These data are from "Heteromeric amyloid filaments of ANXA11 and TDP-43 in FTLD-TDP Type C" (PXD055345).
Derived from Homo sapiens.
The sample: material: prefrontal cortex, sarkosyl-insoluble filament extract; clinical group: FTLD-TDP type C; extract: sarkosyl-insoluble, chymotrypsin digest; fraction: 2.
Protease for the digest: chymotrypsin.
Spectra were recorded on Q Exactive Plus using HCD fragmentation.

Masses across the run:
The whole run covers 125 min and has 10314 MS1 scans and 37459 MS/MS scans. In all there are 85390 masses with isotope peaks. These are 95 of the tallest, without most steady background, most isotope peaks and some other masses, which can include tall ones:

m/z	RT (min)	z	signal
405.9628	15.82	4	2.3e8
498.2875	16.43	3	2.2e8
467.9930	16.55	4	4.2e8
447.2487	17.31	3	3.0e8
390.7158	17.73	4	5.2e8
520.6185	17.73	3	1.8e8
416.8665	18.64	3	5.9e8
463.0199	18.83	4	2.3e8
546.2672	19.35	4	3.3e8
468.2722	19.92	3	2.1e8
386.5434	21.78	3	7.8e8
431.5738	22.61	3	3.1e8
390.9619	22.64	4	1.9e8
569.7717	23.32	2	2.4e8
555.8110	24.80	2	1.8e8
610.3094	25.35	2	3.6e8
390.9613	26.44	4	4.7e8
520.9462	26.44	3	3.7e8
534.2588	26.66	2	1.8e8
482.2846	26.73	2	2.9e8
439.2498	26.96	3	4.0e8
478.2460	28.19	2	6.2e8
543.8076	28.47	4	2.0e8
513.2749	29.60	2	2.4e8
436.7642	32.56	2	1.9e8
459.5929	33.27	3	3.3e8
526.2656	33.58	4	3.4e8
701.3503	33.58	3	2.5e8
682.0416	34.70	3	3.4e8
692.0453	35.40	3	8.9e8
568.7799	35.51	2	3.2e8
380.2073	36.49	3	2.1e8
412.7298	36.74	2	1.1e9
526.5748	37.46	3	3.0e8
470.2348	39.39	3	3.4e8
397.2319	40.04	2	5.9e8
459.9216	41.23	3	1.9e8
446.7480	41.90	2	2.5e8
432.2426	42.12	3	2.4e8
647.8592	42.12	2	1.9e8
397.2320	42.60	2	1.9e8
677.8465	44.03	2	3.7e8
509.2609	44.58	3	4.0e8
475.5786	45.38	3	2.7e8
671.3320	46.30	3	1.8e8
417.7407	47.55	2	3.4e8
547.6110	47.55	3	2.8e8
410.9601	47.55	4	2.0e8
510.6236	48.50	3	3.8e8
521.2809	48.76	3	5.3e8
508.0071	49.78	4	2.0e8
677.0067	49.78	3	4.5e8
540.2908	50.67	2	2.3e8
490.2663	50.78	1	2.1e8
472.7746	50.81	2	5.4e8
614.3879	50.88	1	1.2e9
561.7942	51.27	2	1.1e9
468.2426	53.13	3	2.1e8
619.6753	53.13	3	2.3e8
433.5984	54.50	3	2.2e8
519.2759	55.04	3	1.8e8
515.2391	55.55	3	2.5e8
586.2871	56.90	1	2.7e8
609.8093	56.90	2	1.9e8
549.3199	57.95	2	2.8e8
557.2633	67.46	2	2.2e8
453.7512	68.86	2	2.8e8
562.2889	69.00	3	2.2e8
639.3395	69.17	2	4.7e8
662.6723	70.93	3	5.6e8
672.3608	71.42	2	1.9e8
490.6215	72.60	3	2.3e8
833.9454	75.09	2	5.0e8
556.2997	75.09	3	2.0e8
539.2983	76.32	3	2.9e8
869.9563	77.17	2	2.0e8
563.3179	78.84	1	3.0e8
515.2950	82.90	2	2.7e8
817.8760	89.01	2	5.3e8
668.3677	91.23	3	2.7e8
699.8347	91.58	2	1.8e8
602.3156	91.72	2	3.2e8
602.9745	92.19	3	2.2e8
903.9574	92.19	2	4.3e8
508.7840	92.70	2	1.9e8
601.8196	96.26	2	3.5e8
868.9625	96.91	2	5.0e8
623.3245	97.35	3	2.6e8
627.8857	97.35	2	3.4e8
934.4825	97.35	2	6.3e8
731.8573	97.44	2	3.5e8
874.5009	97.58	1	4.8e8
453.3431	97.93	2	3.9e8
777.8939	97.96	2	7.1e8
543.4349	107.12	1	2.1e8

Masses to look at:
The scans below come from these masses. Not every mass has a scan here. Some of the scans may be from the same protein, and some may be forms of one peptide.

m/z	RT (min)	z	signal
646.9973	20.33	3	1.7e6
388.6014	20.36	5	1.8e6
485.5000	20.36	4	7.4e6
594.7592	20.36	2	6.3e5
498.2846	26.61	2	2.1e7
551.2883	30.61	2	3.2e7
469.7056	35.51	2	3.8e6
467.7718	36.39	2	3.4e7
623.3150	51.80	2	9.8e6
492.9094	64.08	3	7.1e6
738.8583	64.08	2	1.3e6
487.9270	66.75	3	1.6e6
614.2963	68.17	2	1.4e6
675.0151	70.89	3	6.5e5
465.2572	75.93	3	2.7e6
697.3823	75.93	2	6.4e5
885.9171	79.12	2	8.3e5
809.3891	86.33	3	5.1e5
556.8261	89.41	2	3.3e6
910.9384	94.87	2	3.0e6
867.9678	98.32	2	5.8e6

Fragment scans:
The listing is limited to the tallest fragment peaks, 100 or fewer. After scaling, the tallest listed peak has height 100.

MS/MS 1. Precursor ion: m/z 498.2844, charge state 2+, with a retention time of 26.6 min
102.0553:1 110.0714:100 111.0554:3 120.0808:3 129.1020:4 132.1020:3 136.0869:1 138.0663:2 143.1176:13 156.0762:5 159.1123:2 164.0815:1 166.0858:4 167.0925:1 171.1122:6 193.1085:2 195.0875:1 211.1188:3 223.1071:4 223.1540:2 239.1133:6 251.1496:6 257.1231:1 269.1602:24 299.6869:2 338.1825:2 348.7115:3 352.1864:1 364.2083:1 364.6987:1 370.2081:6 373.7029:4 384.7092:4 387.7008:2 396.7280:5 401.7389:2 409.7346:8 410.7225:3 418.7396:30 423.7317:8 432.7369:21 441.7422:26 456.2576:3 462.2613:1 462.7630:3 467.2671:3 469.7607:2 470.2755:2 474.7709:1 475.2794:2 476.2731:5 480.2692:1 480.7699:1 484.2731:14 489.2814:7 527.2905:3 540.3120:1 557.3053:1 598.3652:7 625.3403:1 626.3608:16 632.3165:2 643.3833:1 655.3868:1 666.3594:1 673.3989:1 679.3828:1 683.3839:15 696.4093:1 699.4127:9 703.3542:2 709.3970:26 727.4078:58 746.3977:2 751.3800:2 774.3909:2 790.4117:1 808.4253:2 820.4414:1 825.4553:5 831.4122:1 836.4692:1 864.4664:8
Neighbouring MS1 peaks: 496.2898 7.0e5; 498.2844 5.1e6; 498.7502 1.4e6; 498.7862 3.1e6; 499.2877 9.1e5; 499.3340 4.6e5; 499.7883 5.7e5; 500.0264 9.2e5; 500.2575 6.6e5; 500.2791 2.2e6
Rank 1: AVERAVTHL (99%)
Protein: Heterogeneous nuclear ribonucleoprotein L-like (HNRNPLL, Q8WVV9)
Explained peaks:
- immonium E, 102.0553
- immonium H, 110.0714
- y1, 132.1020
- a2, 143.1176
- b2, 171.1122
- internal-TH-CO, 211.1188
- internal-TH, 239.1133
- y2-H2O, 251.1496
- y2, 269.1602
- internal-VTH, 338.1825
- y6^2, 348.7115
- b7^2, 364.2083
- y3, 370.2081
- b8-H2O^2, 423.7317
- b8^2, 432.7369
- b4, 456.2576
- y8^2, 462.7630
- parent-H2O^2, 489.2814
- b5, 527.2905
- y5, 540.3120
- a6, 598.3652
- b6, 626.3608
- y6-NH3, 679.3828
- y6, 696.4093
- a7, 699.4127
- b7-H2O, 709.3970
- b7, 727.4078
- y7-NH3, 808.4253
- y7, 825.4553
- a8, 836.4692
- b8, 864.4664

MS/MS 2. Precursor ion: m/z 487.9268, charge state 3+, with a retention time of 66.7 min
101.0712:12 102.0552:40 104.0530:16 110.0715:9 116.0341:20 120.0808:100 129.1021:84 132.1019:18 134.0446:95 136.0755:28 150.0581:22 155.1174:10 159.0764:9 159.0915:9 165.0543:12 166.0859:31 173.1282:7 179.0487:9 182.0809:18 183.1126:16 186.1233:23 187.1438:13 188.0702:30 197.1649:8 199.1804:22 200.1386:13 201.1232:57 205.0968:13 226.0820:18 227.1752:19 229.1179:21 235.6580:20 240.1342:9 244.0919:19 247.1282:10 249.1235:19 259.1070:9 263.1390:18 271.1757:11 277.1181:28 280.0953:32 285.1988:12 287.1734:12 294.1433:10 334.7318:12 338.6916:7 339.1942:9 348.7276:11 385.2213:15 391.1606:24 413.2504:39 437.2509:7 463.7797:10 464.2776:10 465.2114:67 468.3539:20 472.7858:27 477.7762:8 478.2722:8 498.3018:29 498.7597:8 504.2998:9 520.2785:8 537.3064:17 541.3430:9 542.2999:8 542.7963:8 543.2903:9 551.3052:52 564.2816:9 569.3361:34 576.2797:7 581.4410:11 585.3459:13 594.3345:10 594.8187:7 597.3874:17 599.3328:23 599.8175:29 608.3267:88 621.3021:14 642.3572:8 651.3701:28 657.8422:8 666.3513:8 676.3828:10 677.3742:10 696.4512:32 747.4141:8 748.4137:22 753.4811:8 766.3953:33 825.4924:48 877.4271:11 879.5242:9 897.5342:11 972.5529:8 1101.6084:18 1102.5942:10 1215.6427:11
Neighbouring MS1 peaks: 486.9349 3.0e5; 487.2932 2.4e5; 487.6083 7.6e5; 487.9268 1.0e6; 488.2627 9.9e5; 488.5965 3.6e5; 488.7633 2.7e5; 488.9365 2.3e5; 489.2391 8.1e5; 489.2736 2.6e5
Rank 1: KRQALVEFENID (99%)
Protein: Heterogeneous nuclear ribonucleoprotein L-like (HNRNPLL, Q8WVV9)
Explained peaks:
- immonium Q, 101.0712
- immonium E, 102.0552
- y1-H2O, 116.0341
- immonium F, 120.0808
- y1, 134.0446
- y2-H2O, 229.1179
- y2, 247.1282
- b6^2, 348.7276
- internal-FEN, 391.1606
- b7^2, 413.2504
- b8-H2O^2, 477.7762
- b8-NH3^2, 478.2722
- b9-H2O^2, 542.2999
- b9-NH3^2, 542.7963
- b9^2, 551.3052
- b5, 597.3874
- b10-NH3^2, 599.8175
- b10^2, 608.3267
- b6, 696.4512
- b7, 825.4924
- b8, 972.5529
- b9, 1101.6084
- b10, 1215.6427

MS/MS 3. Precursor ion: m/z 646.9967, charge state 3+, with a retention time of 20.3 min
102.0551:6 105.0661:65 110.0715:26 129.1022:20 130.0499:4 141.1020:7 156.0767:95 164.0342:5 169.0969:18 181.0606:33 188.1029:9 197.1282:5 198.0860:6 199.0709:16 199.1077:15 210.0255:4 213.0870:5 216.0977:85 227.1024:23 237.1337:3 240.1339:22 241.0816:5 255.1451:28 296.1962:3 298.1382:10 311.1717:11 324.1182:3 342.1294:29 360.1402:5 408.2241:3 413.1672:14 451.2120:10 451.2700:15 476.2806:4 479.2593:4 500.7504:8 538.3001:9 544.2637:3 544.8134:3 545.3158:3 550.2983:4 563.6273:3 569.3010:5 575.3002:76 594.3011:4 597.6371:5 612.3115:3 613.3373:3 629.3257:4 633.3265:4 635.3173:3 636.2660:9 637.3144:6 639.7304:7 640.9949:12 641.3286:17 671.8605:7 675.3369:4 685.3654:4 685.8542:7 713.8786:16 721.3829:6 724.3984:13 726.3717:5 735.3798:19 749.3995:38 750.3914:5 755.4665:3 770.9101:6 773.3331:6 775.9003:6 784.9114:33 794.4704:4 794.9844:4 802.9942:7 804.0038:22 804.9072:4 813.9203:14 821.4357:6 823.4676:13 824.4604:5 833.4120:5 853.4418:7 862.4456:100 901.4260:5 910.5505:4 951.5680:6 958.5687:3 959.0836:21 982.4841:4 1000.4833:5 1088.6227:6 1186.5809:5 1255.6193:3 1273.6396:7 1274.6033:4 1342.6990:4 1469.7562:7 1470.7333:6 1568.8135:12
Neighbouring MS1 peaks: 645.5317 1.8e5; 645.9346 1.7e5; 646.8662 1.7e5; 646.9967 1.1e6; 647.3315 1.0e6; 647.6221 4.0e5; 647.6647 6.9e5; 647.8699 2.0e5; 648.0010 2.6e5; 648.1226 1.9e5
Rank 1: SQPEAGGSHHKVSVSPVVH (99%)
Protein: Heterogeneous nuclear ribonucleoprotein L-like (HNRNPLL, Q8WVV9)
Explained peaks:
- immonium E, 102.0551
- immonium H, 110.0715
- y1, 156.0767
- a2, 188.1029
- internal-PV, 197.1282
- b2-H2O, 198.0860
- b2-NH3, 199.0709
- internal-PE-CO, 199.1077
- b2, 216.0977
- internal-PE, 227.1024
- y2-H2O, 237.1337
- y2, 255.1451
- internal-PVV, 296.1962
- internal-PEA, 298.1382
- y4, 451.2700
- y9^2, 476.2806
- y5, 538.3001
- y10^2, 544.8134
- y10^2 isotope, 545.3158
- y17^3, 575.3002
- y11^2, 613.3373
- parent-H2O^3, 640.9949
- parent-NH3^3, 641.3286
- y13^2, 685.3654
- y14^2, 713.8786
- y7, 724.3984
- y15^2, 749.3995
- y16-H2O^2, 804.9072
- y16^2, 813.9203
- y8, 823.4676
- y17-H2O^2, 853.4418
- y17^2, 862.4456
- y9, 951.5680
- y10, 1088.6227

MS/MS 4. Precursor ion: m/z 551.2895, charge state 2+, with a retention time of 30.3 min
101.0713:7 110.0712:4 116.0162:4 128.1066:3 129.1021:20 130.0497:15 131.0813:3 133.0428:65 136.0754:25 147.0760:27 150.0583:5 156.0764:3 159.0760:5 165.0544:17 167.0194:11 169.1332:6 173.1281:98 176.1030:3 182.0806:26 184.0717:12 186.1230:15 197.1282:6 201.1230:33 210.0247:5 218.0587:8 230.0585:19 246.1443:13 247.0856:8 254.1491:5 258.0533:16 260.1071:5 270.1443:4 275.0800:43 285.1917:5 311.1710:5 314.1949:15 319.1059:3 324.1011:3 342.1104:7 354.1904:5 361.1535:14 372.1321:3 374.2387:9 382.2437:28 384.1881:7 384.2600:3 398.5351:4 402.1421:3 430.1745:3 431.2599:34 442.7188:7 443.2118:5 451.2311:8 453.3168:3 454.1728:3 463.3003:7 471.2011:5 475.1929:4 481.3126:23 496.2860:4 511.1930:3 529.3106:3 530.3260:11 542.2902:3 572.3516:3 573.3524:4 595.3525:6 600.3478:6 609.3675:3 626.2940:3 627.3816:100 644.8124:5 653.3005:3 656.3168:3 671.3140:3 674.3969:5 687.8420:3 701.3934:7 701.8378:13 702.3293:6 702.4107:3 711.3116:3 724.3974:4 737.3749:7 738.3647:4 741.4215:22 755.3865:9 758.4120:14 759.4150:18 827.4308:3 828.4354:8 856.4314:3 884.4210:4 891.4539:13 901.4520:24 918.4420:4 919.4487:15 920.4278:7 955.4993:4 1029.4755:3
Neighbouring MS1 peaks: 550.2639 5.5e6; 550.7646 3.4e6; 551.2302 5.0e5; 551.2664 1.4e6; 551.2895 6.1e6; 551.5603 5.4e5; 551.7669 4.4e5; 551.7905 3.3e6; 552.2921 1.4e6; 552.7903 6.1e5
Rank 1: TVC(+57.02)NPVGKVQ (99%)
Protein: Heterogeneous nuclear ribonucleoprotein L-like (HNRNPLL, Q8WVV9)
Explained peaks:
- immonium Q, 101.0713
- y1-NH3, 130.0497
- immonium C(cam), 133.0428
- y1, 147.0760
- internal-PV-CO, 169.1332
- a2, 173.1281
- internal-GK, 186.1230
- internal-PV, 197.1282
- b2, 201.1230
- y2, 246.1443
- internal-C(+57.02)N-CO, 247.0856
- internal-PVG, 254.1491
- internal-VC(+57.02), 260.1071
- internal-C(+57.02)N, 275.0800
- internal-VGK, 285.1917
- internal-NPV, 311.1710
- y6^2, 314.1949
- b3, 361.1535
- internal-C(+57.02)NP, 372.1321
- y3, 374.2387
- internal-PVGK, 382.2437
- internal-VGKV, 384.2600
- y4, 431.2599
- y8-NH3^2, 442.7188
- y8^2, 451.2311
- internal-VC(+57.02)NP, 471.2011
- b4, 475.1929
- internal-PVGKV, 481.3126
- y5, 530.3260
- y6, 627.3816
- b6-H2O, 653.3005
- b6, 671.3140
- b7-NH3, 711.3116
- y7-NH3, 724.3974
- y7, 741.4215
- a8, 828.4354
- b8, 856.4314
- y8-NH3, 884.4210
- y8, 901.4520
- b9, 955.4993

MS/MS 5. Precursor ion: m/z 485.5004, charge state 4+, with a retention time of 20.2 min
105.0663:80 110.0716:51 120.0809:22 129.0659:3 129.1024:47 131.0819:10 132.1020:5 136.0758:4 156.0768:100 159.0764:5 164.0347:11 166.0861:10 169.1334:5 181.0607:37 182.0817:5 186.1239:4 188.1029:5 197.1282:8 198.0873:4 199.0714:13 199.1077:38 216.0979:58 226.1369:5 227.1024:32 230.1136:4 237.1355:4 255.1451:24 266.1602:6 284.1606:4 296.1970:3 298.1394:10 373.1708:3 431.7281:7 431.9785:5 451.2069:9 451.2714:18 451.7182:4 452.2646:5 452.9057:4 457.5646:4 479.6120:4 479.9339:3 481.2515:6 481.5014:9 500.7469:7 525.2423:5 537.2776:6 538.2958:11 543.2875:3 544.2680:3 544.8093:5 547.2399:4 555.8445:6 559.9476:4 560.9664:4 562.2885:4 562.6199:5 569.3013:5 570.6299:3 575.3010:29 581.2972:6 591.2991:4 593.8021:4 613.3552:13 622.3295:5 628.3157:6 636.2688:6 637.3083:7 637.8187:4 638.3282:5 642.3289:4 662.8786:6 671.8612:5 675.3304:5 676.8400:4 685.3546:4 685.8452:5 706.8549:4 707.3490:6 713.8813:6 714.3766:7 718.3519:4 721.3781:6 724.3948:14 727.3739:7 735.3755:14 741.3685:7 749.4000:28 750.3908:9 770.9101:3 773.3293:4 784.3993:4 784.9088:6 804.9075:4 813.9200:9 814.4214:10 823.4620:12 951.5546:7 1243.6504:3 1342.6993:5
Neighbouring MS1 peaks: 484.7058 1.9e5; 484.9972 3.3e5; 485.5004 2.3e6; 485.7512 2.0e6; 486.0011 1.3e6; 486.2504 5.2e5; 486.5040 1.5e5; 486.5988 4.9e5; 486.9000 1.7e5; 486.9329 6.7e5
Same neutral mass as scan 3, at another charge and at about the same time. The peaks in common include scan 3's y7, y8, y9, y10^2, y14^2, y15^2, y16^2 and y17^3.
Rank 1: SQPEAGGSHHKVSVSPVVH (99%)
Protein: Heterogeneous nuclear ribonucleoprotein L-like (HNRNPLL, Q8WVV9)
Explained peaks:
- immonium H, 110.0716
- internal-AG, 129.0659
- y1, 156.0768
- internal-PV-CO, 169.1334
- a2, 188.1029
- internal-PV, 197.1282
- b2-H2O, 198.0873
- b2-NH3, 199.0714
- internal-PE-CO, 199.1077
- b2, 216.0979
- y4^2, 226.1369
- internal-PE, 227.1024
- y2-H2O, 237.1355
- y2, 255.1451
- internal-HK, 266.1602
- internal-VSP, 284.1606
- internal-PVV, 296.1970
- internal-PEA, 298.1394
- y17^4, 431.7281
- y17^4 isotope, 431.9785
- y4, 451.2714
- internal-HKVS, 452.2646
- parent-NH3^4, 481.2515
- parent-NH3^4 isotope, 481.5014
- y5, 538.2958
- y10^2, 544.8093
- b17^3, 562.2885
- b17^3 isotope, 562.6199
- y17^3, 575.3010
- y11^2, 613.3552
- y14^2, 713.8813
- y14^2 isotope, 714.3766
- y7, 724.3948
- y15^2, 749.4000
- b16-H2O^2, 784.3993
- y16-H2O^2, 804.9075
- y16^2, 813.9200
- y16^2 isotope, 814.4214
- y8, 823.4620
- y9, 951.5546

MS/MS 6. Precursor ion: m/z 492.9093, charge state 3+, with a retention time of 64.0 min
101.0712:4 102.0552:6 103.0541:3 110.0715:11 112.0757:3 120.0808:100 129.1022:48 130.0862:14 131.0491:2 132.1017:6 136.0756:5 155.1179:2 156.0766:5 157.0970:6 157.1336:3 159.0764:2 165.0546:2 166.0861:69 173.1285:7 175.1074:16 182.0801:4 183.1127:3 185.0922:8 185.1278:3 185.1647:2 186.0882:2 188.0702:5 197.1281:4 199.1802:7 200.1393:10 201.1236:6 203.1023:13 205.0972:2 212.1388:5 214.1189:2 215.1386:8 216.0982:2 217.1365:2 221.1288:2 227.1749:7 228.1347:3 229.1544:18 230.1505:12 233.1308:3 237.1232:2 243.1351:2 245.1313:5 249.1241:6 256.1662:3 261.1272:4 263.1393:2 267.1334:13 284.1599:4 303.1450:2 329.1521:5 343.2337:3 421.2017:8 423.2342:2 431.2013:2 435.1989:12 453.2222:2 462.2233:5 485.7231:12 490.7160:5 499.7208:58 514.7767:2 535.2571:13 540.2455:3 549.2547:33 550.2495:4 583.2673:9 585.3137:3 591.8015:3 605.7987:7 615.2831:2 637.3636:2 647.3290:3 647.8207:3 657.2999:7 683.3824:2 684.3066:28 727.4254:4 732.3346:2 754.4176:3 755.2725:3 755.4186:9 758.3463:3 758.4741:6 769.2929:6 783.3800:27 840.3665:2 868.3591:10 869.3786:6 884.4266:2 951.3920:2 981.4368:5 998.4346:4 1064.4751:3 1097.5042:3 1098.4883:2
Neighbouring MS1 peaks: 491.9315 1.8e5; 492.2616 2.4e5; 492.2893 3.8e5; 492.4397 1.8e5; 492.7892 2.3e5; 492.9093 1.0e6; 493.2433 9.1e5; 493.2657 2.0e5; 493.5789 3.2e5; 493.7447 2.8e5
Rank 1: TKLC(+57.02)NDHEVLTF (99%)
Protein: Heterogeneous nuclear ribonucleoprotein L-like (HNRNPLL, Q8WVV9)
Explained peaks:
- immonium E, 102.0552
- immonium H, 110.0715
- immonium F, 120.0808
- y1, 166.0861
- internal-LT-H2O, 197.1281
- b2-H2O, 212.1388
- internal-LT, 215.1386
- b2, 230.1505
- y2-H2O, 249.1241
- y2, 267.1334
- b3, 343.2337
- b7^2, 435.1989
- b8-H2O^2, 490.7160
- b8^2, 499.7208
- b9-H2O^2, 540.2455
- b9^2, 549.2547
- b10^2, 605.7987
- y10-H2O^2, 615.2831
- b6, 732.3346
- b8, 998.4346
- b9, 1097.5042

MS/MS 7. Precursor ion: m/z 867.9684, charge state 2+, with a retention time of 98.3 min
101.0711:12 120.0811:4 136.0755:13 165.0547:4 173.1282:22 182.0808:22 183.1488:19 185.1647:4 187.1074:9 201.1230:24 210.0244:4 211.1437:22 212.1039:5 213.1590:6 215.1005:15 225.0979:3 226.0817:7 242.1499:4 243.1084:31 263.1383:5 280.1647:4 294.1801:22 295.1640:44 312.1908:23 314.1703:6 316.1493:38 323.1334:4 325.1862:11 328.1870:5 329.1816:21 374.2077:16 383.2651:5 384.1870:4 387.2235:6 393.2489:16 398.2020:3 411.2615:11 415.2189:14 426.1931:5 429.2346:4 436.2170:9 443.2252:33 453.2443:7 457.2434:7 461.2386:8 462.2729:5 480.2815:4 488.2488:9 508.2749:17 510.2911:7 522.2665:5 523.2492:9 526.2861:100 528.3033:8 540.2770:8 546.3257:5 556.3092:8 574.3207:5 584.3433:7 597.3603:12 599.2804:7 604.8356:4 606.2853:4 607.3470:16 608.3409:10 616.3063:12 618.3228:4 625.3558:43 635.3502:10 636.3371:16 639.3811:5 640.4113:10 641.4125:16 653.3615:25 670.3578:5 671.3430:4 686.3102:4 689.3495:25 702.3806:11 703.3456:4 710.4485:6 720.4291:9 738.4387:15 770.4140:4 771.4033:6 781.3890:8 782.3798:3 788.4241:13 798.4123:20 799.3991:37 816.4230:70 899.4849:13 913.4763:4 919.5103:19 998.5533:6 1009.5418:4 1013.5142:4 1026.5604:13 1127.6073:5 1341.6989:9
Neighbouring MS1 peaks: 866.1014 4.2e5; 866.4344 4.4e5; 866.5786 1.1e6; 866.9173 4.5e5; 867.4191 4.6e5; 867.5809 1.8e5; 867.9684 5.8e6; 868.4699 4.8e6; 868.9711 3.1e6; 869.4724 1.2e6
Rank 1: SIQNPLYPITVDVLY (99%)
Protein: Heterogeneous nuclear ribonucleoprotein L-like (HNRNPLL, Q8WVV9)
Explained peaks:
- immonium Q, 101.0711
- immonium Y, 136.0755
- a2, 173.1282
- y1, 182.0808
- b2, 201.1230
- internal-PIT-H2O, 294.1801
- y2, 295.1640
- internal-PIT, 312.1908
- internal-VDV, 314.1703
- internal-TVD, 316.1493
- internal-NPL, 325.1862
- internal-DVL, 328.1870
- b3, 329.1816
- internal-PLY, 374.2077
- internal-PITV, 411.2615
- internal-TVDV, 415.2189
- b4-NH3, 426.1931
- internal-ITVD, 429.2346
- b4, 443.2252
- internal-IQNP, 453.2443
- internal-NPLY, 488.2488
- b5-H2O, 522.2665
- b5-NH3, 523.2492
- internal-PITVD, 526.2861
- b5, 540.2770
- internal-PLYPI, 584.3433
- internal-PITVDV, 625.3558
- b6-H2O, 635.3502
- b6-NH3, 636.3371
- b6, 653.3615
- a7, 788.4241
- b7-H2O, 798.4123
- b7-NH3, 799.3991
- b7, 816.4230
- b8, 913.4763
- y8, 919.5103
- b9-NH3, 1009.5418
- b9, 1026.5604
- b10, 1127.6073
- b12, 1341.6989

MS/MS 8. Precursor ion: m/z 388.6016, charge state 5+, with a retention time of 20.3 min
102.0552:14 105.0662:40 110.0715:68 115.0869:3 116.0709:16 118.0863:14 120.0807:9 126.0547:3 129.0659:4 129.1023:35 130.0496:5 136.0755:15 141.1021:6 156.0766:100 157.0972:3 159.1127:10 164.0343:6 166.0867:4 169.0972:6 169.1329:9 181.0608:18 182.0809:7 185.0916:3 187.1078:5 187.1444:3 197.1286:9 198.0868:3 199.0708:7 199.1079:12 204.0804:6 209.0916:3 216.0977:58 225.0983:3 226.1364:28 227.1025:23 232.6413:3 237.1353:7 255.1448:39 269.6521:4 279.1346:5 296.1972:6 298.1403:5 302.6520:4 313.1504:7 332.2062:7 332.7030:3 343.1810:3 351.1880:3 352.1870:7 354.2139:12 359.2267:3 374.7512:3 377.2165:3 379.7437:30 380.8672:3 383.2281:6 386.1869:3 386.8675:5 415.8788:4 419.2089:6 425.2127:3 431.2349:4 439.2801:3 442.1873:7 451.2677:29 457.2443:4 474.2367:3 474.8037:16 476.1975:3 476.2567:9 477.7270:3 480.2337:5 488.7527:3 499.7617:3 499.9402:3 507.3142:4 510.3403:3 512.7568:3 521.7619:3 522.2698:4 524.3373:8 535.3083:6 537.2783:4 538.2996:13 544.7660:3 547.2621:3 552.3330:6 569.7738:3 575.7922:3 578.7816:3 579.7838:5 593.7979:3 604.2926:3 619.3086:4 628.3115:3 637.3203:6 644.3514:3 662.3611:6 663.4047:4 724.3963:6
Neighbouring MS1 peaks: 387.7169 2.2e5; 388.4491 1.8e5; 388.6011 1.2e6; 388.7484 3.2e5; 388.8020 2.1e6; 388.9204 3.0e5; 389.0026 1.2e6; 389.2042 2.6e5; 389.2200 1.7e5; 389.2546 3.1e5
The same neutral mass as scan 5, in a different charge state and at about the same time. Recurring here: scan 5's b2, y1, y2, y4, y4^2, y5 and y7.
Rank 1: SQPEAGGSHHKVSVSPVVH (99%)
Protein: Heterogeneous nuclear ribonucleoprotein L-like (HNRNPLL, Q8WVV9)
Explained peaks:
- immonium E, 102.0552
- immonium H, 110.0715
- internal-AG, 129.0659
- y1, 156.0766
- internal-SP-CO, 157.0972
- internal-VS-CO, 159.1127
- internal-VS-H2O, 169.0972
- internal-PV-CO, 169.1329
- internal-SP, 185.0916
- internal-VS, 187.1078
- internal-PV, 197.1286
- b2-H2O, 198.0868
- b2-NH3, 199.0708
- internal-PE-CO, 199.1079
- internal-PE-H2O, 209.0916
- b2, 216.0977
- internal-SH, 225.0983
- y4^2, 226.1364
- internal-PE, 227.1025
- y2-H2O, 237.1353
- y2, 255.1448
- y5^2, 269.6521
- internal-PVV, 296.1972
- internal-PEA, 298.1403
- b3, 313.1504
- y3, 354.2139
- internal-VSPV, 383.2281
- b4, 442.1873
- y4, 451.2677
- y13^3, 457.2443
- y14^3, 476.2567
- y15^3, 499.9402
- y5, 538.2996
- y7, 724.3963

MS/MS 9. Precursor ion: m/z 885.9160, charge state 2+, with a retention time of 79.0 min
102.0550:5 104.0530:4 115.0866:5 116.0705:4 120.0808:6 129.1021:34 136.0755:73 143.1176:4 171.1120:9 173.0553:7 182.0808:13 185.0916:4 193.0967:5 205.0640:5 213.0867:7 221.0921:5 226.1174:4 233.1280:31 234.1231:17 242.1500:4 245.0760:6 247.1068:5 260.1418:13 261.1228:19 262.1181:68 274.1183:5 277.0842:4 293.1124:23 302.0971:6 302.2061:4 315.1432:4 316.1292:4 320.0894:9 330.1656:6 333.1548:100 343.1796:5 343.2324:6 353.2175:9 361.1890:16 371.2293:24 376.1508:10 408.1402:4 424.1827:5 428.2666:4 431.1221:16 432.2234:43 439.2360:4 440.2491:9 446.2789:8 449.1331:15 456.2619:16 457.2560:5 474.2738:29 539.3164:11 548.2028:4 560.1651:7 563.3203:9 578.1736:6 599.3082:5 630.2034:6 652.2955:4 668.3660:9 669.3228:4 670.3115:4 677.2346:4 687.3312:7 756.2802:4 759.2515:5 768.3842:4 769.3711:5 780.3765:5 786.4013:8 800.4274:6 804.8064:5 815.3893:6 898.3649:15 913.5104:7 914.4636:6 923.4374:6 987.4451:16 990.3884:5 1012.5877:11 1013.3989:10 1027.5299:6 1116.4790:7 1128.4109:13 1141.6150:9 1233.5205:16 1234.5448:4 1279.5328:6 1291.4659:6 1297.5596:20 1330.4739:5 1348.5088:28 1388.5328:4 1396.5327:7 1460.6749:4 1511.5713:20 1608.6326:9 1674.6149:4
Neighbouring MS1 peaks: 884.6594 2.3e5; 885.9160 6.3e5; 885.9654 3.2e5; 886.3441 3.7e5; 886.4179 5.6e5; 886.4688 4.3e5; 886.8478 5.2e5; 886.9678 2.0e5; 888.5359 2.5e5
Rank 1: MKTIPGTALVEM(+15.99)GDEY (99%)
Protein: Heterogeneous nuclear ribonucleoprotein L-like (HNRNPLL, Q8WVV9)
Explained peaks:
- immonium E, 102.0550
- immonium M, 104.0530
- immonium Y, 136.0755
- y1, 182.0808
- b2, 260.1418
- y2-H2O, 293.1124
- internal-GDE, 302.0971
- internal-M(+15.99)GD, 320.0894
- b3-H2O, 343.1796
- internal-KTI, 343.2324
- b3, 361.1890
- internal-VEM(+15.99), 376.1508
- y3-H2O, 408.1402
- internal-PGTAL, 440.2491
- a4, 446.2789
- internal-EM(+15.99)GD, 449.1331
- b4-H2O, 456.2619
- b9^2, 457.2560
- b4, 474.2738
- internal-PGTALV, 539.3164
- y5, 630.2034
- y6, 759.2515
- b8, 800.4274
- b9, 913.5104
- b10, 1012.5877
- b11, 1141.6150
- y12-H2O, 1279.5328
- y12, 1297.5596

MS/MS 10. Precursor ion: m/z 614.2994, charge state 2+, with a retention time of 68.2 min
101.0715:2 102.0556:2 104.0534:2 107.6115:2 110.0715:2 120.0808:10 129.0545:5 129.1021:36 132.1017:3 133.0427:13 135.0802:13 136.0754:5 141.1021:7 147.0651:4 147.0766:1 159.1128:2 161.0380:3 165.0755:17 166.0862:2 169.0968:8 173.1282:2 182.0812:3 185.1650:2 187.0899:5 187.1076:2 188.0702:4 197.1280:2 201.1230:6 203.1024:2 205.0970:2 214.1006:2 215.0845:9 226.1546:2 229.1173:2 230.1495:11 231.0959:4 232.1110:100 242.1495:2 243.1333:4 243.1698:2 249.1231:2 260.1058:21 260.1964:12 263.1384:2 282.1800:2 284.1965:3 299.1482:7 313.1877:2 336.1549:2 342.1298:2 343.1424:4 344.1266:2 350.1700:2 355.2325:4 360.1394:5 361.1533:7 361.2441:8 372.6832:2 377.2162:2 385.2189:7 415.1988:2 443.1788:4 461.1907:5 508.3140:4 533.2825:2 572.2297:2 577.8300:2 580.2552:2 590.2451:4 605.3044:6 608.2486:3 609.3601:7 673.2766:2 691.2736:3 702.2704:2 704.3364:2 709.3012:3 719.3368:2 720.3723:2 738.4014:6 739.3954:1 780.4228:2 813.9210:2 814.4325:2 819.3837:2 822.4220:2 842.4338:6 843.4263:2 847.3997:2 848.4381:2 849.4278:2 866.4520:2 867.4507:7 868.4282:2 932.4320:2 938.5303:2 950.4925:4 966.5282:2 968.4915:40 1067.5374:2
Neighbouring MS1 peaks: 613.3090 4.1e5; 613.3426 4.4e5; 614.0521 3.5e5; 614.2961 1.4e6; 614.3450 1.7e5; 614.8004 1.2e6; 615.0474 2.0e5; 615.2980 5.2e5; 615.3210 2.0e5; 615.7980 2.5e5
Rank 1: C(+57.02)VTEETFTKL (99%)
Protein: Heterogeneous nuclear ribonucleoprotein L-like (HNRNPLL, Q8WVV9)
Explained peaks:
- immonium E, 102.0556
- immonium F, 120.0808
- y1, 132.1017
- a1, 133.0427
- internal-VT-CO, 173.1282
- internal-VT, 201.1230
- internal-TE-CO, 203.1024
- internal-TK, 230.1495
- internal-TE, 231.0959
- a2, 232.1110
- y2-NH3, 243.1698
- internal-TF, 249.1231
- b2, 260.1058
- y2, 260.1964
- internal-TEE-H2O, 342.1298
- b3-H2O, 343.1424
- internal-TFT, 350.1700
- internal-TEE, 360.1394
- b3, 361.1533
- y3, 361.2441
- internal-FTK, 377.2162
- internal-TEET, 461.1907
- y4, 508.3140
- y5, 609.3601
- b6-H2O, 702.2704
- y6, 738.4014
- y7-H2O, 849.4278
- y7, 867.4507
- y8, 968.4915

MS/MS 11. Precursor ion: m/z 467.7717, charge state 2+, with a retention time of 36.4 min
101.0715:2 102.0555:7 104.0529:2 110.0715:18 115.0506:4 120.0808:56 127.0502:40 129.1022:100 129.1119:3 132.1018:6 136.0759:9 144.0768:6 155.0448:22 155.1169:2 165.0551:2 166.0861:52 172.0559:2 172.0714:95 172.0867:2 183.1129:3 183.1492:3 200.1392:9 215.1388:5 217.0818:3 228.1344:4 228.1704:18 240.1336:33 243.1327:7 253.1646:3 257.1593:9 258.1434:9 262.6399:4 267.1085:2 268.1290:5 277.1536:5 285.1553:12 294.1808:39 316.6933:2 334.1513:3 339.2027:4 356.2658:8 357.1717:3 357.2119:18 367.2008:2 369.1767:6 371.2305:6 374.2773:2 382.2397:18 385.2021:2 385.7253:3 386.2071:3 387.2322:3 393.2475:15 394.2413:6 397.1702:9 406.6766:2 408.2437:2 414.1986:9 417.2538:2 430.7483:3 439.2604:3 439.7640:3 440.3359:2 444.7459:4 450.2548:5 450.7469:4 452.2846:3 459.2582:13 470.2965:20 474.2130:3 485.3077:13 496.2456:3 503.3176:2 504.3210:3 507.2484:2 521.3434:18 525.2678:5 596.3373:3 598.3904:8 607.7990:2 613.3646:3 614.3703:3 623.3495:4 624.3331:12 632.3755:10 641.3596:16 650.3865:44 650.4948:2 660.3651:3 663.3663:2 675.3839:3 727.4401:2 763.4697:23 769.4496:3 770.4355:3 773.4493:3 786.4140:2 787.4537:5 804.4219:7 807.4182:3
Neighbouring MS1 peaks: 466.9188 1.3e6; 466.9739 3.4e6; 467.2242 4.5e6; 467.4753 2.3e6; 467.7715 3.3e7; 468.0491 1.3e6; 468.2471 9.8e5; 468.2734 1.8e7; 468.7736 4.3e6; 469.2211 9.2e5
Rank 1: GNIEKVKF (99%)
Protein: Heterogeneous nuclear ribonucleoprotein L-like (HNRNPLL, Q8WVV9)
Explained peaks:
- immonium E, 102.0555
- immonium F, 120.0808
- a2, 144.0768
- b2-NH3, 155.0448
- y1, 166.0861
- b2, 172.0714
- internal-NI-CO, 200.1392
- internal-IE-CO, 215.1388
- internal-NI, 228.1344
- internal-KV, 228.1704
- internal-EK-H2O, 240.1336
- internal-IE, 243.1327
- a3, 257.1593
- internal-EK, 258.1434
- b3-NH3, 268.1290
- y2-NH3, 277.1536
- b3, 285.1553
- y2, 294.1808
- y5-H2O^2, 316.6933
- internal-EKV-H2O, 339.2027
- internal-KVK, 356.2658
- internal-EKV, 357.2119
- internal-IEK, 371.2305
- y6^2, 382.2397
- y3, 393.2475
- b4-NH3, 397.1702
- b4, 414.1986
- y7-NH3^2, 430.7483
- y7^2, 439.2604
- y7^2 isotope, 439.7640
- parent-NH3^2, 459.2582
- internal-IEKV, 470.2965
- internal-EKVK, 485.3077
- y4-NH3, 504.3210
- y4, 521.3434
- b5-NH3, 525.2678
- a6, 613.3646
- b6-H2O, 623.3495
- b6-NH3, 624.3331
- y5-H2O, 632.3755
- b6, 641.3596
- y5, 650.3865
- y6, 763.4697
- b7, 769.4496

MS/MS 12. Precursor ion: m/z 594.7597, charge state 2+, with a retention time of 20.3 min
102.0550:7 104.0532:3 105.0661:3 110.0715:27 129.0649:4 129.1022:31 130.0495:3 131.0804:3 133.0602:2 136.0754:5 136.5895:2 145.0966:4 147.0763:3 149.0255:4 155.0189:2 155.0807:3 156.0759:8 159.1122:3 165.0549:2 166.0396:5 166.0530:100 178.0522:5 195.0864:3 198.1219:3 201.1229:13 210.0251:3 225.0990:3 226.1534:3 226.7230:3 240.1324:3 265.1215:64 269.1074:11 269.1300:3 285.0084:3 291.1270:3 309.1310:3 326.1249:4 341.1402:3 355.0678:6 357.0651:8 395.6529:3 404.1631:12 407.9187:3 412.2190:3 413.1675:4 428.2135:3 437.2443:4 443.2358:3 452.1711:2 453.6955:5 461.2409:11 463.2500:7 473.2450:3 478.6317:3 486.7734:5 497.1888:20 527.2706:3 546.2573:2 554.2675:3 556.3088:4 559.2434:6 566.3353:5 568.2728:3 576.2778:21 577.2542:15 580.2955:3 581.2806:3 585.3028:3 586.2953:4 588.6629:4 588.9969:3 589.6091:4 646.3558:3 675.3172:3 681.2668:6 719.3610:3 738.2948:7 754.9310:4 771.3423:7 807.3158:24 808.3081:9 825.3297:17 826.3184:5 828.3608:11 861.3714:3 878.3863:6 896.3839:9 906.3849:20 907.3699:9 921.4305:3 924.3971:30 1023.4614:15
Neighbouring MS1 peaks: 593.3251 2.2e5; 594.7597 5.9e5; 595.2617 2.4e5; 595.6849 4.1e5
Rank 1: MHGGNPSGSVVM(+15.99) (99%)
Protein: Heterogeneous nuclear ribonucleoprotein L-like (HNRNPLL, Q8WVV9)
Explained peaks:
- y1-CH4SO, 102.0550
- immonium M, 104.0532
- immonium H, 110.0715
- y1, 166.0530
- internal-HG, 195.0864
- y2-CH4SO, 201.1229
- y2, 265.1215
- b2, 269.1074
- b3, 326.1249
- b7^2, 341.1402
- b9-H2O^2, 404.1631
- b9^2, 413.1675
- internal-PSGSV, 428.2135
- b10-H2O^2, 453.6955
- b5, 497.1888
- y6-H2O, 577.2542
- b7, 681.2668
- b8, 738.2948
- b9-H2O, 807.3158
- b9-NH3, 808.3081
- b9, 825.3297
- b10-H2O, 906.3849
- b10-NH3, 907.3699
- b10, 924.3971
- b11, 1023.4614

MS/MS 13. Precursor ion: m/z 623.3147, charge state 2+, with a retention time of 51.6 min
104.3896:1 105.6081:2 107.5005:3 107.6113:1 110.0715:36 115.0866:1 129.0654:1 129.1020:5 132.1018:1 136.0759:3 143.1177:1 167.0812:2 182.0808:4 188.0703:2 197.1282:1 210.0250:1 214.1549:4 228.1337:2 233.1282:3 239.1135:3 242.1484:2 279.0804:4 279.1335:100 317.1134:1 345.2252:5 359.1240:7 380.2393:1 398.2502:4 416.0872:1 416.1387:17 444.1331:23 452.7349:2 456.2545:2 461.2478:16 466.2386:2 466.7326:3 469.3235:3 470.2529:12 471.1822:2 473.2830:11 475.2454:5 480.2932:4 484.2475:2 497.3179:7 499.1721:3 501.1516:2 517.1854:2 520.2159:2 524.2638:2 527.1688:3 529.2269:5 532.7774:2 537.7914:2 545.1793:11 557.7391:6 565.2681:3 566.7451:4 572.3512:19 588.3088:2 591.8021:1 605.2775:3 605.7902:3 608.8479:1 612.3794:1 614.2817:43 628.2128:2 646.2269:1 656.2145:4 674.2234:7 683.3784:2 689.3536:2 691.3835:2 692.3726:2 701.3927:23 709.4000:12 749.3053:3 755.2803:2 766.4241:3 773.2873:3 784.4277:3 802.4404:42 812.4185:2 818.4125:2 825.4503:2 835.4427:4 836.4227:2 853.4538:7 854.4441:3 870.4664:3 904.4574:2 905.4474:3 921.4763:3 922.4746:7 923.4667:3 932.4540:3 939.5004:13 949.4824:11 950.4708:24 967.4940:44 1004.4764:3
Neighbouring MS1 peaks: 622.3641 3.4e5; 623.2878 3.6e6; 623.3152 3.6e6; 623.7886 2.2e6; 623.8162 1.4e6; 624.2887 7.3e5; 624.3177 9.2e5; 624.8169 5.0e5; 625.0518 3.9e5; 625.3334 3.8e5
Rank 1: QIRVPN(+0.98)GSNPY (98%)
Protein: Heterogeneous nuclear ribonucleoprotein L-like (HNRNPLL, Q8WVV9)
Explained peaks:
- immonium Y, 136.0759
- y1, 182.0808
- a2, 214.1549
- b2, 242.1484
- y2, 279.1335
- b3-H2O, 380.2393
- b3, 398.2502
- a4, 469.3235
- internal-PN(+0.98)GSN, 471.1822
- b9-H2O^2, 475.2454
- b4-NH3, 480.2932
- b9^2, 484.2475
- b4, 497.3179
- b10-NH3^2, 524.2638
- b10^2, 532.7774
- b6-H2O, 691.3835
- b6-NH3, 692.3726
- b6, 709.4000
- y7, 749.3053
- b7, 766.4241
- a8, 825.4503
- b8-H2O, 835.4427
- b8-NH3, 836.4227
- b8, 853.4538
- a9, 939.5004
- b9-H2O, 949.4824
- b9-NH3, 950.4708
- b9, 967.4940
- y9, 1004.4764

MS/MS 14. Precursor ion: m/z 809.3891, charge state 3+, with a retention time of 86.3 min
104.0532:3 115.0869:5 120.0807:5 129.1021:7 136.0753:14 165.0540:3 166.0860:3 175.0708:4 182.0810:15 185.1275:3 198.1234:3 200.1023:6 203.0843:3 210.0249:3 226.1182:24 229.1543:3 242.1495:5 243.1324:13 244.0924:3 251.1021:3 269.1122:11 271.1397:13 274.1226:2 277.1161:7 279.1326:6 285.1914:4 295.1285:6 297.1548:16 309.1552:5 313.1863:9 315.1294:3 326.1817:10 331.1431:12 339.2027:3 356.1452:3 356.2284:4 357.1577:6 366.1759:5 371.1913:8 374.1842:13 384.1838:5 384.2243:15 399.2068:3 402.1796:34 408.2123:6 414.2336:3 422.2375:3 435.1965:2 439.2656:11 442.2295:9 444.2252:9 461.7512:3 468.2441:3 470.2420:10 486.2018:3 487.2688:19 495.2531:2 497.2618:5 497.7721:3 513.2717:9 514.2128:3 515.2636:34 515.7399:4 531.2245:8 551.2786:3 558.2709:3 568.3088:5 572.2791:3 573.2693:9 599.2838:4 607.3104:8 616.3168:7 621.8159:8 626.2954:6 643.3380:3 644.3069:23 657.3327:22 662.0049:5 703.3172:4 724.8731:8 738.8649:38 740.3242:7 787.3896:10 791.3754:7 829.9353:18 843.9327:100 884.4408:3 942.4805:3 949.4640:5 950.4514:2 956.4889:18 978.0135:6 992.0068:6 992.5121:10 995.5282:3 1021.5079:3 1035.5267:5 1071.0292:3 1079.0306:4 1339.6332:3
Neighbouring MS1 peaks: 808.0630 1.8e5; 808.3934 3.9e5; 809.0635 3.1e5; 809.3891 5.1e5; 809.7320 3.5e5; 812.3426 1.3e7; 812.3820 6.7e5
Rank 1: RMGSRDTPELVAYPLPQASSSY as its M+1 isotope (90%)
Protein: Heterogeneous nuclear ribonucleoprotein L-like (HNRNPLL, Q8WVV9)
Explained peaks:
- immonium M, 104.0532
- immonium Y, 136.0753
- y1, 182.0810
- y2-H2O, 251.1021
- y2, 269.1122
- internal-PQA, 297.1548
- internal-LPQ, 339.2027
- y3, 356.1452
- internal-PQAS, 384.1838
- y5, 514.2128
- b9^2, 515.7399
- b10^2, 572.2791
- b11^2, 621.8159
- b12^2, 657.3327
- b13^2, 738.8649
- b14^2, 787.3896
- b15^2, 843.9327
- y9, 949.4640
- b17^2, 956.4889
- b18^2, 992.0068
- b18^2 isotope, 992.5121
- b19^2, 1035.5267
- b20^2, 1079.0306

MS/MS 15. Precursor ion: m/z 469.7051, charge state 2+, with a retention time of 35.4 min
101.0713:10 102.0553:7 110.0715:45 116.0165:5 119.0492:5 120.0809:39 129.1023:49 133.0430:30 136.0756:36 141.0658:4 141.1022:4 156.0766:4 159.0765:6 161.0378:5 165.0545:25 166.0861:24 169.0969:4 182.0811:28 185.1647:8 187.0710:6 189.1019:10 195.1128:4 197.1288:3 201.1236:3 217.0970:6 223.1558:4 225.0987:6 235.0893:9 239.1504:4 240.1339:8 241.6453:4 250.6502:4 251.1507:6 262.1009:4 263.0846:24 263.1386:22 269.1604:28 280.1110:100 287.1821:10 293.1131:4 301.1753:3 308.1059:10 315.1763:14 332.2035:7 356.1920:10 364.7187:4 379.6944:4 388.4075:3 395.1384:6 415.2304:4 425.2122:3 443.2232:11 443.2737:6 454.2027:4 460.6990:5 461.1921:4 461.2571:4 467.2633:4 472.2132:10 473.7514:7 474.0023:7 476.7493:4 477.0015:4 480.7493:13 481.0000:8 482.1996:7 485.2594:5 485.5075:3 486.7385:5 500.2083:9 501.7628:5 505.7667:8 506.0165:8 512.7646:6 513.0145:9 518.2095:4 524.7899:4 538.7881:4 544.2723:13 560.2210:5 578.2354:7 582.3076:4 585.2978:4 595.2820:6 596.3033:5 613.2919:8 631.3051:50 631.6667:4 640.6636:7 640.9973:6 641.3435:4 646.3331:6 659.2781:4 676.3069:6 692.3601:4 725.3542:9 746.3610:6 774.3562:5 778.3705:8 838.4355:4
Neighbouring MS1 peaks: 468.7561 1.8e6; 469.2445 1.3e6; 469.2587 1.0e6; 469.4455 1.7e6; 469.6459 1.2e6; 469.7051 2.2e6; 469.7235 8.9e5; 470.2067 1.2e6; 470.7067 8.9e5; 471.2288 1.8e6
Rank 1: C(+57.02)FSTSSHL (99%)
Protein: Heterogeneous nuclear ribonucleoprotein L-like (HNRNPLL, Q8WVV9)
Explained peaks:
- immonium H, 110.0715
- immonium F, 120.0809
- a1, 133.0430
- y2-H2O, 251.1507
- y2, 269.1604
- a2, 280.1110
- b2, 308.1059
- y3, 356.1920
- b3, 395.1384
- y4-H2O, 425.2122
- y4, 443.2232
- parent-H2O^2, 460.6990
- parent-NH3^2, 461.1921
- y5, 544.2723
- y6-H2O, 613.2919
- y6, 631.3051
- y7, 778.3705

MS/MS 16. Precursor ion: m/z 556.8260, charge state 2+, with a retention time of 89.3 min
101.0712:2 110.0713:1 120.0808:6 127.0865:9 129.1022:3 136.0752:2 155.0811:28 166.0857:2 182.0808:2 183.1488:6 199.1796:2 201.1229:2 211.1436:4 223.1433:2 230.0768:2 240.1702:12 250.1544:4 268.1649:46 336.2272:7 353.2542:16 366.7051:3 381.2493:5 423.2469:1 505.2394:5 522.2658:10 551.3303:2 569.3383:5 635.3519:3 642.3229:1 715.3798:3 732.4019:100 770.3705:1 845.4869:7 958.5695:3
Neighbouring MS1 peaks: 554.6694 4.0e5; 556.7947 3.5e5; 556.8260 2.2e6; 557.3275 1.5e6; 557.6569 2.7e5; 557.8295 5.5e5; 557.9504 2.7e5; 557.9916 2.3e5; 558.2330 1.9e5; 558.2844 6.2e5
Rank 1: GPLLPLPSRY (99%)
Protein: Heterogeneous nuclear ribonucleoprotein L-like (HNRNPLL, Q8WVV9)
Explained peaks:
- a2, 127.0865
- immonium Y, 136.0752
- b2, 155.0811
- y1, 182.0808
- internal-PL-CO, 183.1488
- internal-PL, 211.1436
- a3, 240.1702
- b3-H2O, 250.1544
- b3, 268.1649
- a4, 353.2542
- y6^2, 366.7051
- b4, 381.2493
- y7^2, 423.2469
- y4-NH3, 505.2394
- y4, 522.2658
- internal-PLPSR, 551.3303
- y5, 635.3519
- y6-NH3, 715.3798
- y6, 732.4019
- y7, 845.4869
- y8, 958.5695

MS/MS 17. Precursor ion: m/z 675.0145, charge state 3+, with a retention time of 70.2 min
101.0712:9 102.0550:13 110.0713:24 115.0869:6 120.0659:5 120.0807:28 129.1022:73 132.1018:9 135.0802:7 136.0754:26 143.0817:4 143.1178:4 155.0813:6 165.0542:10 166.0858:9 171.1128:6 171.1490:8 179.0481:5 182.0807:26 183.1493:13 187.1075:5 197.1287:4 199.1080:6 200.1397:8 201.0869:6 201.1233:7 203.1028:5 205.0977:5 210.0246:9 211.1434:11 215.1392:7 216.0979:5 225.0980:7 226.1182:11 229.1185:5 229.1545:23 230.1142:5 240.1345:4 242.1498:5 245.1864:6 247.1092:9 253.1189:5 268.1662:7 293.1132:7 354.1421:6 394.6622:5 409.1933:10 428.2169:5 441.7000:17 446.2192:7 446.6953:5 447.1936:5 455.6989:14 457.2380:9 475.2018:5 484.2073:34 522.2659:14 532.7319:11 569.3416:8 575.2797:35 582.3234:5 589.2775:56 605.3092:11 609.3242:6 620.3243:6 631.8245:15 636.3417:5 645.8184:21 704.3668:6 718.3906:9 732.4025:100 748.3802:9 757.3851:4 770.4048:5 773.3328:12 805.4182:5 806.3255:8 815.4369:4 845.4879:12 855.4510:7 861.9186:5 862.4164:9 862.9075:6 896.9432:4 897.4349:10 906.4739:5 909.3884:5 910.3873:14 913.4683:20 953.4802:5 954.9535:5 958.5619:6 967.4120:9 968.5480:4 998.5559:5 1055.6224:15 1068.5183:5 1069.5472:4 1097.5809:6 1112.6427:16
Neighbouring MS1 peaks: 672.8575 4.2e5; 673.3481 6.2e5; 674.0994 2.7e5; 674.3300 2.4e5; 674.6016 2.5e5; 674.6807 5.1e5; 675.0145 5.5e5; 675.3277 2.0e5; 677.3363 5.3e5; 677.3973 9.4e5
Rank 1: RHDGYGSHGPLLPLPSRY as its M+1 isotope (99%)
Protein: Heterogeneous nuclear ribonucleoprotein L-like (HNRNPLL, Q8WVV9)
Explained peaks:
- immonium H, 110.0713
- immonium Y, 136.0754
- internal-GP, 155.0813
- y1, 182.0807
- internal-PL-CO, 183.1493
- b3^2, 205.0977
- internal-PL, 211.1434
- b4-NH3^2, 225.0980
- internal-GPL, 268.1662
- b3, 409.1933
- b8-H2O^2, 446.6953
- b8-H2O^2 isotope, 447.1936
- b8^2, 455.6989
- b9-H2O^2, 475.2018
- b9^2, 484.2073
- y4, 522.2659
- b10^2, 532.7319
- b11^2, 589.2775
- b12^2, 645.8184
- y6, 732.4025
- y14-NH3^2, 770.4048
- b7, 773.3328
- y7, 845.4879
- b8, 910.3873
- y8, 958.5619
- b9, 967.4120
- y9, 1055.6224
- y10, 1112.6427

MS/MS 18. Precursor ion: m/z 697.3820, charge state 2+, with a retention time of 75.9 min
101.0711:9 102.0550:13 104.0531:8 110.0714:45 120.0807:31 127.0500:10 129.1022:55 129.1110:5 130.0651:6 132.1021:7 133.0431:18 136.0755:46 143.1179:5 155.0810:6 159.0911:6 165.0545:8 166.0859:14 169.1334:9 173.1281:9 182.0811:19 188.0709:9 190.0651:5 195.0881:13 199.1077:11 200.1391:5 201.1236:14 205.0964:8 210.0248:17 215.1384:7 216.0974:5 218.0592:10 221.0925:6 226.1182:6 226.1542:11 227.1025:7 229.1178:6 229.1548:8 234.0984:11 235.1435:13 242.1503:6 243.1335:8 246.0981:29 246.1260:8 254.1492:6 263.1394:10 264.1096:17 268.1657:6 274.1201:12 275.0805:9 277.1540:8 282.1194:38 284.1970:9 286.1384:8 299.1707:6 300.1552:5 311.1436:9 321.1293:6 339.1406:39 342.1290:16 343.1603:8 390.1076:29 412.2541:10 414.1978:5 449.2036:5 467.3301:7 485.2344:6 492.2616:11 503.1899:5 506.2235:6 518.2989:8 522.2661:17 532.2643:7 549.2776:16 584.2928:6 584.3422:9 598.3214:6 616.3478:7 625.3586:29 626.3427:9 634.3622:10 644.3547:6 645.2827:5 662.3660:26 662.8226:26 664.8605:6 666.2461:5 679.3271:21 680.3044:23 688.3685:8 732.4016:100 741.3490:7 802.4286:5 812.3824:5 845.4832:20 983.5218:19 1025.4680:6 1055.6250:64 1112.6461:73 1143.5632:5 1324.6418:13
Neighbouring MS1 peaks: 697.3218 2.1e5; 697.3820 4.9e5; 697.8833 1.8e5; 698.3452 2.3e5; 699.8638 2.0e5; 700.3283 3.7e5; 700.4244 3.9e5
Relative to scan 16, the neutral mass is about 281.11 Da heavier. The peaks in common include that scan's y1, y4, y6 and y7. Moved by the same mass: that scan's b3 to 549.2776 (b6 here), b4 to 662.3660 (b7 here).
Rank 1: GSHGPLLPLPSRY (99%)
Protein: Heterogeneous nuclear ribonucleoprotein L-like (HNRNPLL, Q8WVV9)
Explained peaks:
- immonium H, 110.0714
- b2-H2O, 127.0500
- immonium Y, 136.0755
- internal-GP, 155.0810
- y1, 182.0811
- internal-HG, 195.0881
- b3-H2O, 264.1096
- internal-GPL, 268.1657
- b3, 282.1194
- a4, 311.1436
- b4-H2O, 321.1293
- b4, 339.1406
- y4, 522.2661
- b6, 549.2776
- y11-H2O^2, 616.3478
- y11^2, 625.3586
- a7, 634.3622
- b7-H2O, 644.3547
- b7, 662.3660
- y6, 732.4016
- y7, 845.4832
- y9, 1055.6250
- y10, 1112.6461

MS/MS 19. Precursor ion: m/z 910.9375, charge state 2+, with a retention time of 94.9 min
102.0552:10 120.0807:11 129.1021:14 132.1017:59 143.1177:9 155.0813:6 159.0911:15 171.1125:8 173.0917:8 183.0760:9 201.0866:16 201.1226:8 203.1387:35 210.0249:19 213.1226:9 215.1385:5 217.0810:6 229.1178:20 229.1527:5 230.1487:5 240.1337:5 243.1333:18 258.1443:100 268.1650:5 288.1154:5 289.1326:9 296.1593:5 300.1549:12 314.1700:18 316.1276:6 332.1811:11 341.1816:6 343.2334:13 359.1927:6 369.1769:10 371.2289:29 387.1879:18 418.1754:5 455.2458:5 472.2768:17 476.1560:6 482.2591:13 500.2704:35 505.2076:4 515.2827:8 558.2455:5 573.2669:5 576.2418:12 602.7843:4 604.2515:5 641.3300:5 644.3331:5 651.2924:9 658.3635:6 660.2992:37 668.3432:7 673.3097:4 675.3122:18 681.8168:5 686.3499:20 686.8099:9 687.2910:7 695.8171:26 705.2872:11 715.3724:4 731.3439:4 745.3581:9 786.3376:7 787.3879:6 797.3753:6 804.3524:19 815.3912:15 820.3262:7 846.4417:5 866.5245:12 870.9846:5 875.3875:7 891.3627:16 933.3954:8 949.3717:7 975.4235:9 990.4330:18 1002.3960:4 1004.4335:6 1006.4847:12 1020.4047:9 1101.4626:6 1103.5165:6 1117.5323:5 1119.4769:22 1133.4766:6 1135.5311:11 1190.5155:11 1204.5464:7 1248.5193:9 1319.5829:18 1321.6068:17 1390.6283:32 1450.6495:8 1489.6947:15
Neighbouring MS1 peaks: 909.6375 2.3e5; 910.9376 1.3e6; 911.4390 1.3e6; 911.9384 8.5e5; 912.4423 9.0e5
Rank 1: SGLLEWEC(+57.02)KTDAVEAL (99%)
Protein: Heterogeneous nuclear ribonucleoprotein L-like (HNRNPLL, Q8WVV9)
Explained peaks:
- immonium E, 102.0552
- y1, 132.1017
- internal-GL-CO, 143.1177
- immonium W, 159.0911
- internal-GL, 171.1125
- internal-EA-CO, 173.0917
- internal-EA-H2O, 183.0760
- internal-EA, 201.0866
- internal-VE-CO, 201.1226
- y2, 203.1387
- internal-LE-CO, 215.1385
- internal-TD, 217.0810
- internal-VE, 229.1178
- a3, 230.1487
- b3-H2O, 240.1337
- internal-LE, 243.1333
- b3, 258.1443
- internal-C(+57.02)K, 289.1326
- internal-AVE, 300.1549
- y3-H2O, 314.1700
- internal-EW, 316.1276
- y3, 332.1811
- a4, 343.2334
- b4, 371.2289
- internal-TDAV, 387.1879
- internal-EC(+57.02)K, 418.1754
- a5, 472.2768
- internal-WEC(+57.02), 476.1560
- b5-H2O, 482.2591
- b5, 500.2704
- internal-C(+57.02)KTD, 505.2076
- b10^2, 602.7843
- internal-WEC(+57.02)K, 604.2515
- b11-H2O^2, 651.2924
- b11^2, 660.2992
- b6-H2O, 668.3432
- b6, 686.3499
- b12-H2O^2, 686.8099
- b12^2, 695.8171
- b13^2, 745.3581
- b7-H2O, 797.3753
- b7, 815.3912
- b8, 975.4235
- y9, 1006.4847
- b9, 1103.5165
- y10, 1135.5311
- b11, 1319.5829
- y11, 1321.6068
- b12, 1390.6283
- y12, 1450.6495
- b13, 1489.6947

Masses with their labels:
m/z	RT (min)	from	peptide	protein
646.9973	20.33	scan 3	SQPEAGGSHHKVSVSPVVH	HNRNPLL
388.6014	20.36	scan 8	SQPEAGGSHHKVSVSPVVH	HNRNPLL
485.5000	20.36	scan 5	SQPEAGGSHHKVSVSPVVH	HNRNPLL
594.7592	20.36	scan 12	MHGGNPSGSVVM(+15.99)	HNRNPLL
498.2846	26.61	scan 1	AVERAVTHL	HNRNPLL
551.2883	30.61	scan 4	TVC(+57.02)NPVGKVQ	HNRNPLL
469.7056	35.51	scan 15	C(+57.02)FSTSSHL	HNRNPLL
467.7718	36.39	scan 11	GNIEKVKF	HNRNPLL
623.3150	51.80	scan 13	QIRVPN(+0.98)GSNPY	HNRNPLL
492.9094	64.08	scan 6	TKLC(+57.02)NDHEVLTF	HNRNPLL
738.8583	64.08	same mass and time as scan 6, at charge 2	TKLC(+57.02)NDHEVLTF	HNRNPLL
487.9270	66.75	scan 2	KRQALVEFENID	HNRNPLL
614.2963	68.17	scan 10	C(+57.02)VTEETFTKL	HNRNPLL
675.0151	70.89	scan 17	RHDGYGSHGPLLPLPSRY as its M+1 isotope	HNRNPLL
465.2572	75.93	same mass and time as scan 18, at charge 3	GSHGPLLPLPSRY	HNRNPLL
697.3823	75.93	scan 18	GSHGPLLPLPSRY	HNRNPLL
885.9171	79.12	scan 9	MKTIPGTALVEM(+15.99)GDEY	HNRNPLL
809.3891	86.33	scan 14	RMGSRDTPELVAYPLPQASSSY as its M+1 isotope	HNRNPLL
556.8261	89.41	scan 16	GPLLPLPSRY	HNRNPLL
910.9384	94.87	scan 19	SGLLEWEC(+57.02)KTDAVEAL	HNRNPLL
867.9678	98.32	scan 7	SIQNPLYPITVDVLY	HNRNPLL

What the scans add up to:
- Scans 1, 2, 3, 4, 5, 6, 7, 8, 9, 10, 11, 12, 13, 14, 15, 16, 17, 18 and 19: 17 peptides of Heterogeneous nuclear ribonucleoprotein L-like (HNRNPLL, Q8WVV9). These scans cover residues 61-79, 111-122, 172-196, 287-338, 360-392, 464-482, 498-513, 520-530 and 535-542 of its 542 residues.